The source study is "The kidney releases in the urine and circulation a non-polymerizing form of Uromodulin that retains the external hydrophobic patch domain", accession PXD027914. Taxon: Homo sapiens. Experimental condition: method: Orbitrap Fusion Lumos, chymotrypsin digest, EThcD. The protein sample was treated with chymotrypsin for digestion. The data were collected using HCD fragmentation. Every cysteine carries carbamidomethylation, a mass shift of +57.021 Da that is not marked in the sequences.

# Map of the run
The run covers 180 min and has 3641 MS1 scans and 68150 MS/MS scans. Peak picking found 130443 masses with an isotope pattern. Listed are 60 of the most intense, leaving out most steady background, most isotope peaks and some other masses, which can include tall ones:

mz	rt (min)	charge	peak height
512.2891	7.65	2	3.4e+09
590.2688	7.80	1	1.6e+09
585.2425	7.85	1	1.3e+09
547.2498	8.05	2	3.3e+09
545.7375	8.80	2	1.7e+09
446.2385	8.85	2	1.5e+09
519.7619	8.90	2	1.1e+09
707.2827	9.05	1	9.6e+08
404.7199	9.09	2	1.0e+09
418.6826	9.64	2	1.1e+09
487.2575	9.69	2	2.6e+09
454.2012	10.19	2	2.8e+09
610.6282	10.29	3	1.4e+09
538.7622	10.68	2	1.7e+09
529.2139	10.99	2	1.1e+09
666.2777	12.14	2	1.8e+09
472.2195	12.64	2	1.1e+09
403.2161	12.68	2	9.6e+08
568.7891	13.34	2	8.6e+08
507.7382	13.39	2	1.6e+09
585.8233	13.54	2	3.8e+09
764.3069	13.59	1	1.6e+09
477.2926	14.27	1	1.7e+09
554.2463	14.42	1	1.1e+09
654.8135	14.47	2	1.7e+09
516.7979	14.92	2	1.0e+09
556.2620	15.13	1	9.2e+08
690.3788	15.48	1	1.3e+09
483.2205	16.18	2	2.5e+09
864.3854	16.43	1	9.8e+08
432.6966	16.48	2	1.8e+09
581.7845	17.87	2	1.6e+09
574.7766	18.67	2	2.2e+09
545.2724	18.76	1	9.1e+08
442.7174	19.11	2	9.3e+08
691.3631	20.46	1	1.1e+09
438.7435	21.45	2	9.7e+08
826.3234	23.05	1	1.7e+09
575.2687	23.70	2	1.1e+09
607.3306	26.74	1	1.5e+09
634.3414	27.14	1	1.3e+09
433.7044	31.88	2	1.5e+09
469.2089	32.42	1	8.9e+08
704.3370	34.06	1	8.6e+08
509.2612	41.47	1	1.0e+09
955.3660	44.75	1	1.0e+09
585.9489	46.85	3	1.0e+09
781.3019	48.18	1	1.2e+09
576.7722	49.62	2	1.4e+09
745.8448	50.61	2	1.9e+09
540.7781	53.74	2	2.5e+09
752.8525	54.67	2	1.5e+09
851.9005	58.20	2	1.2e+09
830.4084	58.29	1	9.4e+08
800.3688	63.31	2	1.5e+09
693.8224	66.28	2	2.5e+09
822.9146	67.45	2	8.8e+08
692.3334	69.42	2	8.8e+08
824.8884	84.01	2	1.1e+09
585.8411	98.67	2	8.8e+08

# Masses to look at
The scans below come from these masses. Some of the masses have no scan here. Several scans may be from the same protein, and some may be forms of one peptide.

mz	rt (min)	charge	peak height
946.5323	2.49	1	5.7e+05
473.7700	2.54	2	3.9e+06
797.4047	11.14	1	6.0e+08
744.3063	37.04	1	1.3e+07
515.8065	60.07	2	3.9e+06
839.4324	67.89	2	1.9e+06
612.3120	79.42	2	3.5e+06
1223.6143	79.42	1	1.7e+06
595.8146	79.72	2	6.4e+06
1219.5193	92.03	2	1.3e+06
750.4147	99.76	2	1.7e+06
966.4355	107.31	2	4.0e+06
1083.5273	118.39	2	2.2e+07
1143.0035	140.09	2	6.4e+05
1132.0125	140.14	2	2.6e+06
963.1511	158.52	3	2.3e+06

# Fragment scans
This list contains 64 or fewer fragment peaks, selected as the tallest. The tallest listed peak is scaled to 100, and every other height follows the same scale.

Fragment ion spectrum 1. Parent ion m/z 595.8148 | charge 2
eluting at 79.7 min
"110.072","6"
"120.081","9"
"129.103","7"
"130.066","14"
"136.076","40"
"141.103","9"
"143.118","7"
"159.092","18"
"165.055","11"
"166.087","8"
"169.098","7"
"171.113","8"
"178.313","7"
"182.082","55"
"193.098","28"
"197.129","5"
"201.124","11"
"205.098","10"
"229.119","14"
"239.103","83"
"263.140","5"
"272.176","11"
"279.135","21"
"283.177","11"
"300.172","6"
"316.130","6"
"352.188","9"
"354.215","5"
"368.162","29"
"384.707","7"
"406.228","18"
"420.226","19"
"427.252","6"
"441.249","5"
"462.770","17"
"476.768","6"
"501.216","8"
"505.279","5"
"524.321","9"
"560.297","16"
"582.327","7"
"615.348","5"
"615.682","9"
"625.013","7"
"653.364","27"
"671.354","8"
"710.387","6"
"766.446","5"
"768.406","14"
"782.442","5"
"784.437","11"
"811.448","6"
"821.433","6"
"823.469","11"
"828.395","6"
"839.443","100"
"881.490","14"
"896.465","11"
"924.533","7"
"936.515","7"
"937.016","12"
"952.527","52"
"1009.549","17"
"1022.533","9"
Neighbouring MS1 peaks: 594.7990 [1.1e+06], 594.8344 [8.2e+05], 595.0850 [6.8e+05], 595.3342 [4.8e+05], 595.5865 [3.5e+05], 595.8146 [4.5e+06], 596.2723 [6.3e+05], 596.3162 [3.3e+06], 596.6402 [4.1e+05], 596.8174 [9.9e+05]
Peak annotations: y1 +Y at 182.082, y2 +G at 239.103, y3 +I at 352.188, y9 at 1022.533, y10^2+ +P at 560.297, b2 +AP at 169.098, b4 +GK at 354.215, b6 +GL at 524.321, b7 +E at 653.364, b8 +W at 839.443, b8^2+ at 420.226, b9 +I at 952.527, b9^2+ at 476.768, b10 +G at 1009.549, b10^2+ at 505.279, b8-H2O at 821.433, a2 at 141.103, a8 at 811.448, a9 at 924.533, GL-CO internal at 143.118, GL internal at 171.113, WI-CO internal at 272.176, PGK internal at 283.177, WI internal at 300.172, EW internal at 316.130, PGKGLE internal at 582.327, immonium Y at 136.076, immonium W at 159.092
Candidates: {"APGKGLEWIGY": "99%"}

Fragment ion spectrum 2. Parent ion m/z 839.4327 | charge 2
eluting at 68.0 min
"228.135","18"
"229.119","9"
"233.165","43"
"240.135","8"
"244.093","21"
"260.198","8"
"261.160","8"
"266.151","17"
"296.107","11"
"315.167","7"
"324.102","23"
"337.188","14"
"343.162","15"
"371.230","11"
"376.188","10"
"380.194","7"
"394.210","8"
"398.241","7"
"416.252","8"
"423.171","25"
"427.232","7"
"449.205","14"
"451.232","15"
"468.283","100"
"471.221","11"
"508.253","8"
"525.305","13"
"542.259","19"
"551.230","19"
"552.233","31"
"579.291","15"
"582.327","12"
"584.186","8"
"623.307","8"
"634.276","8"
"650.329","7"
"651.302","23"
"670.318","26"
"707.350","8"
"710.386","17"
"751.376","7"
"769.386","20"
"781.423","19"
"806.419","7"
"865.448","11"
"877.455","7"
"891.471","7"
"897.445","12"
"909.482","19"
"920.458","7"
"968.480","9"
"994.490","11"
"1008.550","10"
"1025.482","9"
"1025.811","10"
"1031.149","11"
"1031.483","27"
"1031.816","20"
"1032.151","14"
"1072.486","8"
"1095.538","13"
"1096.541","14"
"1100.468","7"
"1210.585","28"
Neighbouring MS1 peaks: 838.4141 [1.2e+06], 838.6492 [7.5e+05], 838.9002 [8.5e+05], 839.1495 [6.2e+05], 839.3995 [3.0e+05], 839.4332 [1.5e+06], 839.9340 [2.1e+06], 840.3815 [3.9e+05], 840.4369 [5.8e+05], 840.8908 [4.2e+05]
Peak annotations: y4 at 371.230, y5 +P at 468.283, y6 +G at 525.305, y7 +G at 582.327, y9 +GA at 710.386, y10 +A at 781.423, y11 +Q at 909.482, y12 +V at 1008.550, b3 +GGE at 244.093, b4 +V at 343.162, b5 +Q at 471.221, b6 +A at 542.259, b8 +GA at 670.318, b9 +V at 769.386, b10 +Q at 897.445, b11 +A at 968.480, b13 +GA at 1096.541, b15 +GG at 1210.585, b9-H2O at 751.376, a4 at 315.167, VQ internal at 228.135, EV internal at 229.119, PAA internal at 240.135, PPA internal at 266.151, PPAA internal at 337.188
Candidates: {"GGEVQAGAVQAGAGGPPAAL": "99%"}
From: Fibulin-2 (FBLN2, P98095)
Probable co-eluting peptide: FIDFVARETTCSKESNEELTESCETKKL (4+), giving y2 at 260.198, b2 at 261.160, b3 at 376.188, y7 at 865.448, y8 at 994.490, y9 at 1095.538

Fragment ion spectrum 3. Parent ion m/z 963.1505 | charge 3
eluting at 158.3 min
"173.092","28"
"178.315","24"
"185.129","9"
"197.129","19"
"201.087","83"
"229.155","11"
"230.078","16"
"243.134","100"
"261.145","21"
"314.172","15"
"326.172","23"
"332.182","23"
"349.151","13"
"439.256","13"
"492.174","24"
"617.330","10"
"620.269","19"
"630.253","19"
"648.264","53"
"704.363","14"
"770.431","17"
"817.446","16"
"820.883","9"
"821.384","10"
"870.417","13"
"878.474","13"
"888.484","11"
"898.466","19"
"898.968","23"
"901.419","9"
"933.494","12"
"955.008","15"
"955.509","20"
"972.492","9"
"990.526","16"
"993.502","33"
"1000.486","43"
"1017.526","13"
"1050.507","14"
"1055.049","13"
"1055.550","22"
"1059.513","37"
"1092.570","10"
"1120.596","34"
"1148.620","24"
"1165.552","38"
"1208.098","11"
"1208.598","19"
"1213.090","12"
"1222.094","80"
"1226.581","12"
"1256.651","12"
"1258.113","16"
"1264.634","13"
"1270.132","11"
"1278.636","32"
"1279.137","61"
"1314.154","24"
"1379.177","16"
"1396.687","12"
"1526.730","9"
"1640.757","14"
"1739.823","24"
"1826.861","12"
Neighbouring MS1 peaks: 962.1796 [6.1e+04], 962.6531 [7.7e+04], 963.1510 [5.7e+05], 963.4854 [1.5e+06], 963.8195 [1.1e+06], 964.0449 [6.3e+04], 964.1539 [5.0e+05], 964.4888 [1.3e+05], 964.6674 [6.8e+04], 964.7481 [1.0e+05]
Peak annotations: y2 +EL at 261.145, y3 +A at 332.182, y7 at 770.431, y8 +Y at 933.494, y10 +SK at 1148.620, y20^2+ at 1120.596, b3 +GGD at 230.078, b5 +FD at 492.174, b7 +GV at 648.264, b9 +PR at 901.419, b10 +V at 1000.486, b12 +PE at 1226.581, b14 +GL at 1396.687, b16 +ED at 1640.757, b16^2+ at 820.883, b17 +V at 1739.823, b17^2+ at 870.417, b18 +S at 1826.861, b20^2+ +KY at 1059.513, b22^2+ +PD at 1165.552, b23^2+ +L at 1222.094, b24^2+ +I at 1278.636, b25^2+ +A at 1314.154, y2-H2O at 243.134, y3-H2O at 314.172, b7-H2O at 630.253, b20-H2O^2+ at 1050.507, b23-H2O^2+ at 1213.090, b24-NH3^2+ at 1270.132, a7 at 620.269, a10 at 972.492, AE-CO internal at 173.092, IA internal at 185.129, VP internal at 197.129, AE internal at 201.087, VPE internal at 326.172, PDLI internal at 439.256, b16^2+ 13C at 821.384, b24^2+ 13C at 1279.137
Candidates: {"GGDFDGVPRVPEGLEDVSKYPDLIAEL": "99%"}
From: Dipeptidase 1 (DPEP1, P16444)

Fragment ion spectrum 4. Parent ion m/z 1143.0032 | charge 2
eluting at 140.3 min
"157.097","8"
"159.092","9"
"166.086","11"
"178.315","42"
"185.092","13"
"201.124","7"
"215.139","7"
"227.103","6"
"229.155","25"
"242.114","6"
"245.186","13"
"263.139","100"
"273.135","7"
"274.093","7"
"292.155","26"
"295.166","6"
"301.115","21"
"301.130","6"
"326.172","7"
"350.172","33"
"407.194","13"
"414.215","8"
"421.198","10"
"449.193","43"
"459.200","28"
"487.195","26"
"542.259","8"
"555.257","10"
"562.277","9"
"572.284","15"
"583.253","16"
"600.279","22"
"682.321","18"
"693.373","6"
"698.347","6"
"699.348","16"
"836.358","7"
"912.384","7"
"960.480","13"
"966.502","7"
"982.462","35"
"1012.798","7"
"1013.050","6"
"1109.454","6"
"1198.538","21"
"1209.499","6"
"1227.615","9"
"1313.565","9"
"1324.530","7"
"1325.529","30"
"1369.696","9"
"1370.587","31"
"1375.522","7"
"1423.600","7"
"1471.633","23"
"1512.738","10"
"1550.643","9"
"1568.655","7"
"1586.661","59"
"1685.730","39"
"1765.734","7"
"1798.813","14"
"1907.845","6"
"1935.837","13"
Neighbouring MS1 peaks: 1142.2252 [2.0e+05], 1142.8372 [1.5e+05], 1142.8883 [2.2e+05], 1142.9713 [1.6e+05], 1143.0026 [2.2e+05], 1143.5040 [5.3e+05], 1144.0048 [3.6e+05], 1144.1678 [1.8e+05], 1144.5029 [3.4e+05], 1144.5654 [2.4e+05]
Peak annotations: y1 +F at 166.086, y2 +P at 263.139, y3 +S at 350.172, y9 at 960.480, y11 +SE(na) at 1198.538, y12 +D at 1313.565, y13 +G at 1370.587, y14 +T at 1471.633, y15 +D at 1586.661, y16 +V at 1685.730, y17 +L at 1798.813, b3 +ADN at 301.115, b4 +W at 487.195, b5 +L at 600.279, b6 +V at 699.348, b12 at 1325.529, b14 +PQ at 1550.643, b16 +SQ at 1765.734, b18 +GL at 1935.837, y15-H2O at 1568.655, b5-NH3 at 583.253, b6-NH3 at 682.321, a4 at 459.200, a5 at 572.284, a18 at 1907.845, SP-CO internal at 157.097, SP internal at 185.092, LS internal at 201.124, NW-CO internal at 273.135, NW internal at 301.130, NWL internal at 414.215, immonium W at 159.092
Candidates: {"ADNWLVDTGDSEPQSQGLSPF and a sodium ion in place of a proton (+21.982 Da), position not fixed by the fragments": "90%"}
From: Dipeptidase 1 (DPEP1, P16444)

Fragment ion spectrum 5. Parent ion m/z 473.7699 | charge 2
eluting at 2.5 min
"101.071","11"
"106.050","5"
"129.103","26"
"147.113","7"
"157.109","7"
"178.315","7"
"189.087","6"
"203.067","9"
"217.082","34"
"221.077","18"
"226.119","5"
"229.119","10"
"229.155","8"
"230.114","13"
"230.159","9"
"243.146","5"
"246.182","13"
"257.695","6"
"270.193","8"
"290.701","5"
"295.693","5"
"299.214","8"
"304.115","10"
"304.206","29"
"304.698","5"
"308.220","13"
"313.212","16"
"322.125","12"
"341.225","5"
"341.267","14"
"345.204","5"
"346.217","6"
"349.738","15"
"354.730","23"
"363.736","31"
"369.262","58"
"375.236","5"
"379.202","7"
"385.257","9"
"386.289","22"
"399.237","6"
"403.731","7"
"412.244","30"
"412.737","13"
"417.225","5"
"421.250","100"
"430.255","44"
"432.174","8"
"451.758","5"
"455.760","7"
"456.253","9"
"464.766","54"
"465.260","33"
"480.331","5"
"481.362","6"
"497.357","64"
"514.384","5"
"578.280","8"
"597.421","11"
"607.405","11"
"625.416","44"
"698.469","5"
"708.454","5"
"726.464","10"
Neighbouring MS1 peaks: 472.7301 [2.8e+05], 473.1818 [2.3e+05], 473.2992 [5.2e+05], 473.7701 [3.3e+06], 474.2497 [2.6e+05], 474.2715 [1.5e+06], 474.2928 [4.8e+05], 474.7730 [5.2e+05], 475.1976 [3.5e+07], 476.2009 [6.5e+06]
Peak annotations: y1 +S at 106.050, y2 +D at 221.077, y3 +T at 322.125, y5 +KQ at 578.280, b2 +RL at 270.193, b3 +V at 369.262, b4 +K at 497.357, b5 +Q at 625.416, b5^2+ at 313.212, b6 +T at 726.464, b6^2+ at 363.736, b7^2+ +D at 421.250, y2-H2O at 203.067, y3-H2O at 304.115, y4-H2O at 432.174, b4-NH3 at 480.331, b5-H2O at 607.405, b5-H2O^2+ at 304.206, b5-NH3^2+ at 304.698, b6-H2O at 708.454, b6-H2O^2+ at 354.730, b7-H2O^2+ at 412.244, b7-NH3^2+ at 412.737, a3 at 341.267, a5 at 597.421, a6 at 698.469, parent-H2O^2+ at 464.766, parent-NH3^2+ at 465.260, TD-CO internal at 189.087, TD internal at 217.082, QT internal at 230.114, immonium Q at 101.071
Candidates: {"RLVKQTDS": "99%"}
From: Dipeptidase 1 (DPEP1, P16444)

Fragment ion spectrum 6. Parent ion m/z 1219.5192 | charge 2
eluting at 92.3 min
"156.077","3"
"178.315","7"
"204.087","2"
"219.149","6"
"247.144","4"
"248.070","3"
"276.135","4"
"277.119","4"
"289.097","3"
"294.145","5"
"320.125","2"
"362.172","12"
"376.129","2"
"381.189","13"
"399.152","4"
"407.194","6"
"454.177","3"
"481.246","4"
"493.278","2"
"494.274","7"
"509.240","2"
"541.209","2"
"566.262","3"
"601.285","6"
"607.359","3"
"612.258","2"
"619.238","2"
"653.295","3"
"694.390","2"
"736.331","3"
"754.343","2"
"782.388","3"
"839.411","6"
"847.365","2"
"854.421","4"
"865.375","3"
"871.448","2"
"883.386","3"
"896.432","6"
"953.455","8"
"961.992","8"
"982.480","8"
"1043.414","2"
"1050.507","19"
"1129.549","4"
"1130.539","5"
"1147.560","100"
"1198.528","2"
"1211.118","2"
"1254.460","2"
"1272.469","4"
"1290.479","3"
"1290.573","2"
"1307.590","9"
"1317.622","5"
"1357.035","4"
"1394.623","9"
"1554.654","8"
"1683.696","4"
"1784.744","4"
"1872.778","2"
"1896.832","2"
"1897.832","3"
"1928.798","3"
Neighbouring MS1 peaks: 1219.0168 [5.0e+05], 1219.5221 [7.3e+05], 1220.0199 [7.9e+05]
Peak annotations: y2 +QF at 294.145, y3 +C at 454.177, y4 +S at 541.209, y6 +KI at 782.388, y7 +G at 839.411, y8 +G at 896.432, y9 +G at 953.455, y10 +P at 1050.507, y11 +P at 1147.560, y12 +C at 1307.590, y13 +S at 1394.623, y14 +C at 1554.654, y15 +E at 1683.696, y16 +T at 1784.744, y18 +GS at 1928.798, b2 +FV at 247.144, b3 +D at 362.172, b4 +F at 509.240, b5 +G at 566.262, b6 +S at 653.295, b7 +T at 754.343, b8 +E at 883.386, b9 +C at 1043.414, b11 +SC at 1290.479, b18 at 1896.832, y2-H2O at 276.135, y2-NH3 at 277.119, y11-H2O at 1129.549, y11-NH3 at 1130.539, y12-NH3 at 1290.573, b7-H2O at 736.331, b8-H2O at 865.375, b11-H2O at 1272.469, a2 at 219.149, a4 at 481.246, CS internal at 248.070, CQ internal at 289.097, DFG internal at 320.125, SCQ internal at 376.129, PPGGGK internal at 494.274, b18 13C at 1897.832
Candidates: {"FVDFGSTECSCPPGGGKISCQF with an M+1 precursor": "99%"}
From: Fibulin-2 (FBLN2, P98095)

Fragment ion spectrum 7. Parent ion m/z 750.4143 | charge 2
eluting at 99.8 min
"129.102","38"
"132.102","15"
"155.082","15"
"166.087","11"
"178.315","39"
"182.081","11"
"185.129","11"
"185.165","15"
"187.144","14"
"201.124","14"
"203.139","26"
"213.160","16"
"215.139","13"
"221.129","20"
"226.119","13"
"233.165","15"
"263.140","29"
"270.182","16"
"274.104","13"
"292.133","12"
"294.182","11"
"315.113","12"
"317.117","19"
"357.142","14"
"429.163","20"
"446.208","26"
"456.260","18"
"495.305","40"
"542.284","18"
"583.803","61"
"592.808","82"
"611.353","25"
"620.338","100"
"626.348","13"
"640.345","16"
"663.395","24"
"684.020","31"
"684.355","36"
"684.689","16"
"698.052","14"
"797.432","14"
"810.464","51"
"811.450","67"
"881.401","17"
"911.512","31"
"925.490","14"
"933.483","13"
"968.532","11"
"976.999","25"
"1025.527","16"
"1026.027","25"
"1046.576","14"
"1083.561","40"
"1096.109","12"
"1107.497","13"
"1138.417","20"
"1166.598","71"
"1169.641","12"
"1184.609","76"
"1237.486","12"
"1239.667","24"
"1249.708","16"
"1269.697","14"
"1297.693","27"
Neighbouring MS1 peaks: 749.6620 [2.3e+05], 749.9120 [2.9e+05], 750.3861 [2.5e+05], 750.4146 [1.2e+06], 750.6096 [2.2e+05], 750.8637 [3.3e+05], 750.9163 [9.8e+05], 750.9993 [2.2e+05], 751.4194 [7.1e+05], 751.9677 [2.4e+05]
Peak annotations: y1 +L at 132.102, y2 +A at 203.139, b5 at 495.305, b7 +PA at 663.395, b8 +F at 810.464, b9 +T at 911.512, b9^2+ at 456.260, b10 +G at 968.532, b11 +D at 1083.561, b11^2+ at 542.284, b12 +T at 1184.609, b12^2+ at 592.808, b13 +I at 1297.693, y2-H2O at 185.129, b12-H2O at 1166.598, b12-H2O^2+ at 583.803, b13-H2O^2+ at 640.345, a13 at 1269.697, GPA internal at 226.119, TGD internal at 274.104
Candidates: {"RIGPAPAFTGDTIAL": "99%"}
From: Fibulin-2 (FBLN2, P98095)

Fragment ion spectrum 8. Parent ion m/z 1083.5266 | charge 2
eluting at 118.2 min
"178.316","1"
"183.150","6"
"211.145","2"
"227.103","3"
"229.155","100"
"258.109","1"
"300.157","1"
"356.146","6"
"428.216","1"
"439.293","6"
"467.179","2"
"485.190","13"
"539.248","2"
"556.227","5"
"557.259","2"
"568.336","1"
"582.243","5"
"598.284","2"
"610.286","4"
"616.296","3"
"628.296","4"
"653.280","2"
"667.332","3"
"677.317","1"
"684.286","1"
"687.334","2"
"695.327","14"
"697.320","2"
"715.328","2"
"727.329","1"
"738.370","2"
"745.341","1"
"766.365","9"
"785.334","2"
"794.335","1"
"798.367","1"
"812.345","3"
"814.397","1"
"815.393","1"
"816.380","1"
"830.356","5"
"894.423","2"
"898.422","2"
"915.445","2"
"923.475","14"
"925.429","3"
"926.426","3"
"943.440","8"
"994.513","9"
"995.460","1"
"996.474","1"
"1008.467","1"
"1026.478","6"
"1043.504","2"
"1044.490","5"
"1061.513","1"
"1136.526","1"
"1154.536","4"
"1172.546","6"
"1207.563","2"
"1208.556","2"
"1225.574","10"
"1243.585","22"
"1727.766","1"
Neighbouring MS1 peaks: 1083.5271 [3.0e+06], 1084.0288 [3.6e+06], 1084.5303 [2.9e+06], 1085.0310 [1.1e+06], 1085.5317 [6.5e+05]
Peak annotations: y2 +PL at 229.155, y4 +PI at 439.293, y5 +E at 568.336, y8 +PEE at 923.475, y9 +A at 994.513, b3 +EAV at 300.157, b5 +EQ at 557.259, b6 +A at 628.296, b7 +S at 715.328, b8 +N(deam) at 830.356, b9 +L at 943.440, b10 +T at 1044.490, b11 +Q at 1172.546, b12 +A at 1243.585, b16 at 1727.766, y2-H2O at 211.145, b5-H2O at 539.248, b6-H2O at 610.286, b7-H2O at 697.320, b8-H2O at 812.345, b9-H2O at 925.429, b10-H2O at 1026.478, b11-H2O at 1154.536, b12-H2O at 1225.574, a7 at 687.334, a9 at 915.445, PE internal at 227.103, EQ internal at 258.109, PEE internal at 356.146, AVEQ internal at 428.216, PEEE internal at 485.190, PEEEP internal at 582.243, PEEEPI internal at 695.327, b9-H2O 13C at 926.426
Candidates: {"EAVEQASN(deam)LTQAPEEEPIPL": "99%"}
From: Dipeptidase 1 (DPEP1, P16444)

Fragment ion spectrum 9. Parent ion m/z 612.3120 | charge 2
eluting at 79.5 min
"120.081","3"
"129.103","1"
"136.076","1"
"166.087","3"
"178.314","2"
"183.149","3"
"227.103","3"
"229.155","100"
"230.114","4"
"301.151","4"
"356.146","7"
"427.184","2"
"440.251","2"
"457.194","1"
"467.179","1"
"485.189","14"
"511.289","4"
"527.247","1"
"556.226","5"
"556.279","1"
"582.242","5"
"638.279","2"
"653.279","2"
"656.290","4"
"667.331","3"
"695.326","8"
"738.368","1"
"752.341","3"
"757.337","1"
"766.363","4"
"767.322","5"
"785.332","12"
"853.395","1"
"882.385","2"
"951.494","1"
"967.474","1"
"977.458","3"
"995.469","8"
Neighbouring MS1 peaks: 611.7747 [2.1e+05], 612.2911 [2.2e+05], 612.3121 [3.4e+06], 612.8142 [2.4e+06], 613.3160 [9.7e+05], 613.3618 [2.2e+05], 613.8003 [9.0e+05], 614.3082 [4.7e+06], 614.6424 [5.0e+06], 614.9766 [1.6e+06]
Relative to scan 8, the neutral mass is about 942.43 Da lighter. The peaks in common include that scan's y2. Shifted by that mass: scan 8's b11 to 230.114 (b2 here), b12 to 301.151 (b3 here), b16 to 785.332 (b7 here).
Peak annotations: y2 +PL at 229.155, b2 +TQ at 230.114, b3 +A at 301.151, b5 +PE at 527.247, b6 +E at 656.290, b7 +E at 785.332, b8 +P at 882.385, b9 +I at 995.469, b6-H2O at 638.279, b7-H2O at 767.322, b9-H2O at 977.458, a7 at 757.337, a9 at 967.474, PE internal at 227.103, PEE internal at 356.146, APEE internal at 427.184, PEEE internal at 485.189, PEEEP internal at 582.242, PEEEPI internal at 695.326
Candidates: {"TQAPEEEPIPL": "99%"}
From: Dipeptidase 1 (DPEP1, P16444)

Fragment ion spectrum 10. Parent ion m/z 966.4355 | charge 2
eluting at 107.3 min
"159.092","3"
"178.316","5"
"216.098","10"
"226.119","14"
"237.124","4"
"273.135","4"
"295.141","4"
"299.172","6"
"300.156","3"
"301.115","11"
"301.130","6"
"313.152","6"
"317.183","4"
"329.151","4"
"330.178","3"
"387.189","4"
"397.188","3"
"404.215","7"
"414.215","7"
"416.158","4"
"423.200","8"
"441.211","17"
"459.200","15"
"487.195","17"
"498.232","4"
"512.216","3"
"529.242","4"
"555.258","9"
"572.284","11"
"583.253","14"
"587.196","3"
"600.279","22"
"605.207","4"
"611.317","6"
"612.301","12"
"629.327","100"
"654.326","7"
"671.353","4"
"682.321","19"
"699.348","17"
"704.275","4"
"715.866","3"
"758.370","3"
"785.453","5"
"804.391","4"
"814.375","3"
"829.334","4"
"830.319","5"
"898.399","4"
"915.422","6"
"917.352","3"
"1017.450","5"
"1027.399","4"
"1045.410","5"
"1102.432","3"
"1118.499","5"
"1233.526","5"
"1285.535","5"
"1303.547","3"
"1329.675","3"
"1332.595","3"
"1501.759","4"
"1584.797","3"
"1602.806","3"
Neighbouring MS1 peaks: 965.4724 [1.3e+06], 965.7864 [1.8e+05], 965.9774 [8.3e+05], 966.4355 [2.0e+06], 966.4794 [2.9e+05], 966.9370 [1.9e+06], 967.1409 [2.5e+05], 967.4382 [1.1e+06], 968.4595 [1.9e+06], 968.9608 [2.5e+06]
Compared with scan 4, this peptide measures about 353.14 Da lighter. Shared peaks include scan 4's b3, b4, b5 and b6. Shifted by that mass: that scan's y13 to 1017.450 (y10 here), y14 to 1118.499 (y11 here), y15 to 1233.526 (y12 here), y16 to 1332.595 (y13 here).
Peak annotations: y3 +QGL at 317.183, y4 +S at 404.215, y6 +PQ at 629.327, y7 +E at 758.370, y10 +GDS at 1017.450, y11 +T at 1118.499, y12 +D at 1233.526, y13 +V at 1332.595, b3 +ADN at 301.115, b4 +W at 487.195, b5 +L at 600.279, b6 +V at 699.348, b7 +D at 814.375, b8 +T at 915.422, b12 at 1303.547, y3-H2O at 299.172, y3-NH3 at 300.156, y4-NH3 at 387.189, y6-H2O at 611.317, y6-NH3 at 612.301, b5-NH3 at 583.253, b6-NH3 at 682.321, b8-NH3 at 898.399, b12-H2O at 1285.535, a4 at 459.200, a5 at 572.284, a6 at 671.353, QS internal at 216.098, PQ internal at 226.119, NW-CO internal at 273.135, PQS-H2O internal at 295.141, NW internal at 301.130, PQS internal at 313.152, NWL internal at 414.215, DNW internal at 416.158, PQSQ internal at 441.211, PQSQG internal at 498.232, DNWL internal at 529.242, immonium W at 159.092
Candidates: {"ADNWLVDTGDSEPQSQGL": "99%"}
From: Dipeptidase 1 (DPEP1, P16444)

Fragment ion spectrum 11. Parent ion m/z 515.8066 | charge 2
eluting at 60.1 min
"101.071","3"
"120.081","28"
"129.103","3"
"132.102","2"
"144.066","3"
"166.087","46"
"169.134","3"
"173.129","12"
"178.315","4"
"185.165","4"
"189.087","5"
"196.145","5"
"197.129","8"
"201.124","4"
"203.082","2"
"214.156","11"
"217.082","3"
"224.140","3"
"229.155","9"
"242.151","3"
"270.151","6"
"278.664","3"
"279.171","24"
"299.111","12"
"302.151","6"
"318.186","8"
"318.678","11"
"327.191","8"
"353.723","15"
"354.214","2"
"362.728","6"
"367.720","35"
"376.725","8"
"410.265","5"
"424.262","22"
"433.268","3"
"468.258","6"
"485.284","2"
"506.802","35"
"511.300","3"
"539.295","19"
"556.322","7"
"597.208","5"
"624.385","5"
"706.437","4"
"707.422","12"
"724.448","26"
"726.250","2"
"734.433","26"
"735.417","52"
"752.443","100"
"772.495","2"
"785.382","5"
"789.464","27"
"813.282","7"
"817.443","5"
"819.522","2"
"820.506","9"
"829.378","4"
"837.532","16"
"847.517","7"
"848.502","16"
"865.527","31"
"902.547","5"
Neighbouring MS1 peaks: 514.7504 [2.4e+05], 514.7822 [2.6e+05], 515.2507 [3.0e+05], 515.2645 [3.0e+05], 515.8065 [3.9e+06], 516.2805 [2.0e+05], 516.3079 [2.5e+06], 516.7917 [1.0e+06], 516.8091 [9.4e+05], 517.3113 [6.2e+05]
Peak annotations: y1 +F at 166.087, y2 +I at 279.171, y7 at 789.464, y8 +L at 902.547, b2 +QL at 242.151, b4 +SR at 485.284, b5 +A at 556.322, b5^2+ at 278.664, b6^2+ +P at 327.191, b7 +V at 752.443, b7^2+ at 376.725, b8 +I at 865.527, b8^2+ at 433.268, b2-H2O at 224.140, b4-NH3 at 468.258, b5-NH3 at 539.295, b5-NH3^2+ at 270.151, b6-H2O^2+ at 318.186, b6-NH3^2+ at 318.678, b7-H2O at 734.433, b7-NH3 at 735.417, b7-H2O^2+ at 367.720, b8-H2O at 847.517, b8-NH3 at 848.502, b8-H2O^2+ at 424.262, a1 at 101.071, a2 at 214.156, a7 at 724.448, a8 at 837.532, parent-H2O^2+ at 506.802, PV-CO internal at 169.134, LS-CO internal at 173.129, PV internal at 197.129, LS internal at 201.124, immonium F at 120.081
Candidates: {"QLSRAPVIF": "99%"}
From: Dipeptidase 1 (DPEP1, P16444)

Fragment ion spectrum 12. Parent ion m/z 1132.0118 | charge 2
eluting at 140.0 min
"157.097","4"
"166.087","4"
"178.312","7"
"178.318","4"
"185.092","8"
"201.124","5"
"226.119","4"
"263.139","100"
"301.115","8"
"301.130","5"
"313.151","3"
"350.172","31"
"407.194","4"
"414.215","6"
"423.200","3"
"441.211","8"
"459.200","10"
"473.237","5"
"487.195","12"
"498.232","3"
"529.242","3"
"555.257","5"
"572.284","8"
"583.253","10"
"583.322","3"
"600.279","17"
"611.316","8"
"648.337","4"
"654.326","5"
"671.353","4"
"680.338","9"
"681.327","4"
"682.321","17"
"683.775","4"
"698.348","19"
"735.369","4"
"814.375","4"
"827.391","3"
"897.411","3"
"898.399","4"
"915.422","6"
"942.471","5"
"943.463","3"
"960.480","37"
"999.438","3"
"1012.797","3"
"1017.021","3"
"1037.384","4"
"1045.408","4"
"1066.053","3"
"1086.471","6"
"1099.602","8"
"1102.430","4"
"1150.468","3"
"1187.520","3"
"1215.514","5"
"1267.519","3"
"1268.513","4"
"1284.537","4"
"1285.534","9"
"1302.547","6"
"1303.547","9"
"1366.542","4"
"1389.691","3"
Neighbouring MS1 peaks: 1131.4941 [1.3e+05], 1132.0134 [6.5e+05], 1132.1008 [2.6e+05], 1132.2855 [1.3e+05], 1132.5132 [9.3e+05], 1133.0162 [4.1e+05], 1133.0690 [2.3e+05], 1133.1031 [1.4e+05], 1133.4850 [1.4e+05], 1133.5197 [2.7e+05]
Against scan 4, this peptide measures about 21.98 Da lighter. Recurring here: that scan's b3, b4, b5, y1, y2, y3 and y9. Shifted by that mass: that scan's b12 to 1303.547.
Peak annotations: y1 +F at 166.087, y2 +P at 263.139, y3 +S at 350.172, y6 +QGL at 648.337, y7 +S at 735.369, y9 +PQ at 960.480, b3 +ADN at 301.115, b4 +W at 487.195, b5 +L at 600.279, b7 +VD at 814.375, b8 +T at 915.422, b12 at 1303.547, y9-H2O at 942.471, y9-NH3 at 943.463, b5-NH3 at 583.253, b6-NH3 at 682.321, b8-H2O at 897.411, b8-NH3 at 898.399, b12-H2O at 1285.534, a4 at 459.200, a5 at 572.284, SP-CO internal at 157.097, SP internal at 185.092, LS internal at 201.124, PQ internal at 226.119, NW internal at 301.130, PQS internal at 313.151, NWL internal at 414.215, PQSQ internal at 441.211, PQSQG internal at 498.232, DNWL internal at 529.242, PQSQGL internal at 611.316
Candidates: {"ADNWLVDTGDSEPQSQGLSPF": "99%"}
From: Dipeptidase 1 (DPEP1, P16444)

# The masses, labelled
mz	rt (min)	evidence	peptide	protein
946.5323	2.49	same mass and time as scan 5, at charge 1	RLVKQTDS	DPEP1
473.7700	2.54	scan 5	RLVKQTDS	DPEP1
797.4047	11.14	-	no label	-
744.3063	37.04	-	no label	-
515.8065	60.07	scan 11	QLSRAPVIF	DPEP1
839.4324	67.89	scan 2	GGEVQAGAVQAGAGGPPAAL	FBLN2
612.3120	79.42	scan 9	TQAPEEEPIPL	DPEP1
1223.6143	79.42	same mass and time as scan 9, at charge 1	TQAPEEEPIPL	DPEP1
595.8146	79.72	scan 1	APGKGLEWIGY	-
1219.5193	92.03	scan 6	FVDFGSTECSCPPGGGKISCQF with an M+1 precursor	FBLN2
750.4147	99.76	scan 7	RIGPAPAFTGDTIAL	FBLN2
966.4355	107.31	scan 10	ADNWLVDTGDSEPQSQGL	DPEP1
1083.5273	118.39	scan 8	EAVEQASN(deam)LTQAPEEEPIPL	DPEP1
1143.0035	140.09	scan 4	ADNWLVDTGDSEPQSQGLSPF plus a sodium ion in place of a proton (+21.982 Da), site not determined	DPEP1
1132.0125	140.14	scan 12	ADNWLVDTGDSEPQSQGLSPF	DPEP1
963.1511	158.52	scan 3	GGDFDGVPRVPEGLEDVSKYPDLIAEL	DPEP1

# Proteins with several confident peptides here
- Scans 2, 6 and 7: 3 peptides of Fibulin-2 (FBLN2, P98095). These scans cover residues 90-111, 213-232 and 1105-1119 of its 1184 residues.
- Scans 3, 4, 5, 8, 9, 10, 11 and 12: 7 peptides of Dipeptidase 1 (DPEP1, P16444). These scans cover residues 175-195, 225-233, 254-261, 302-328 and 351-370 of its 411 residues.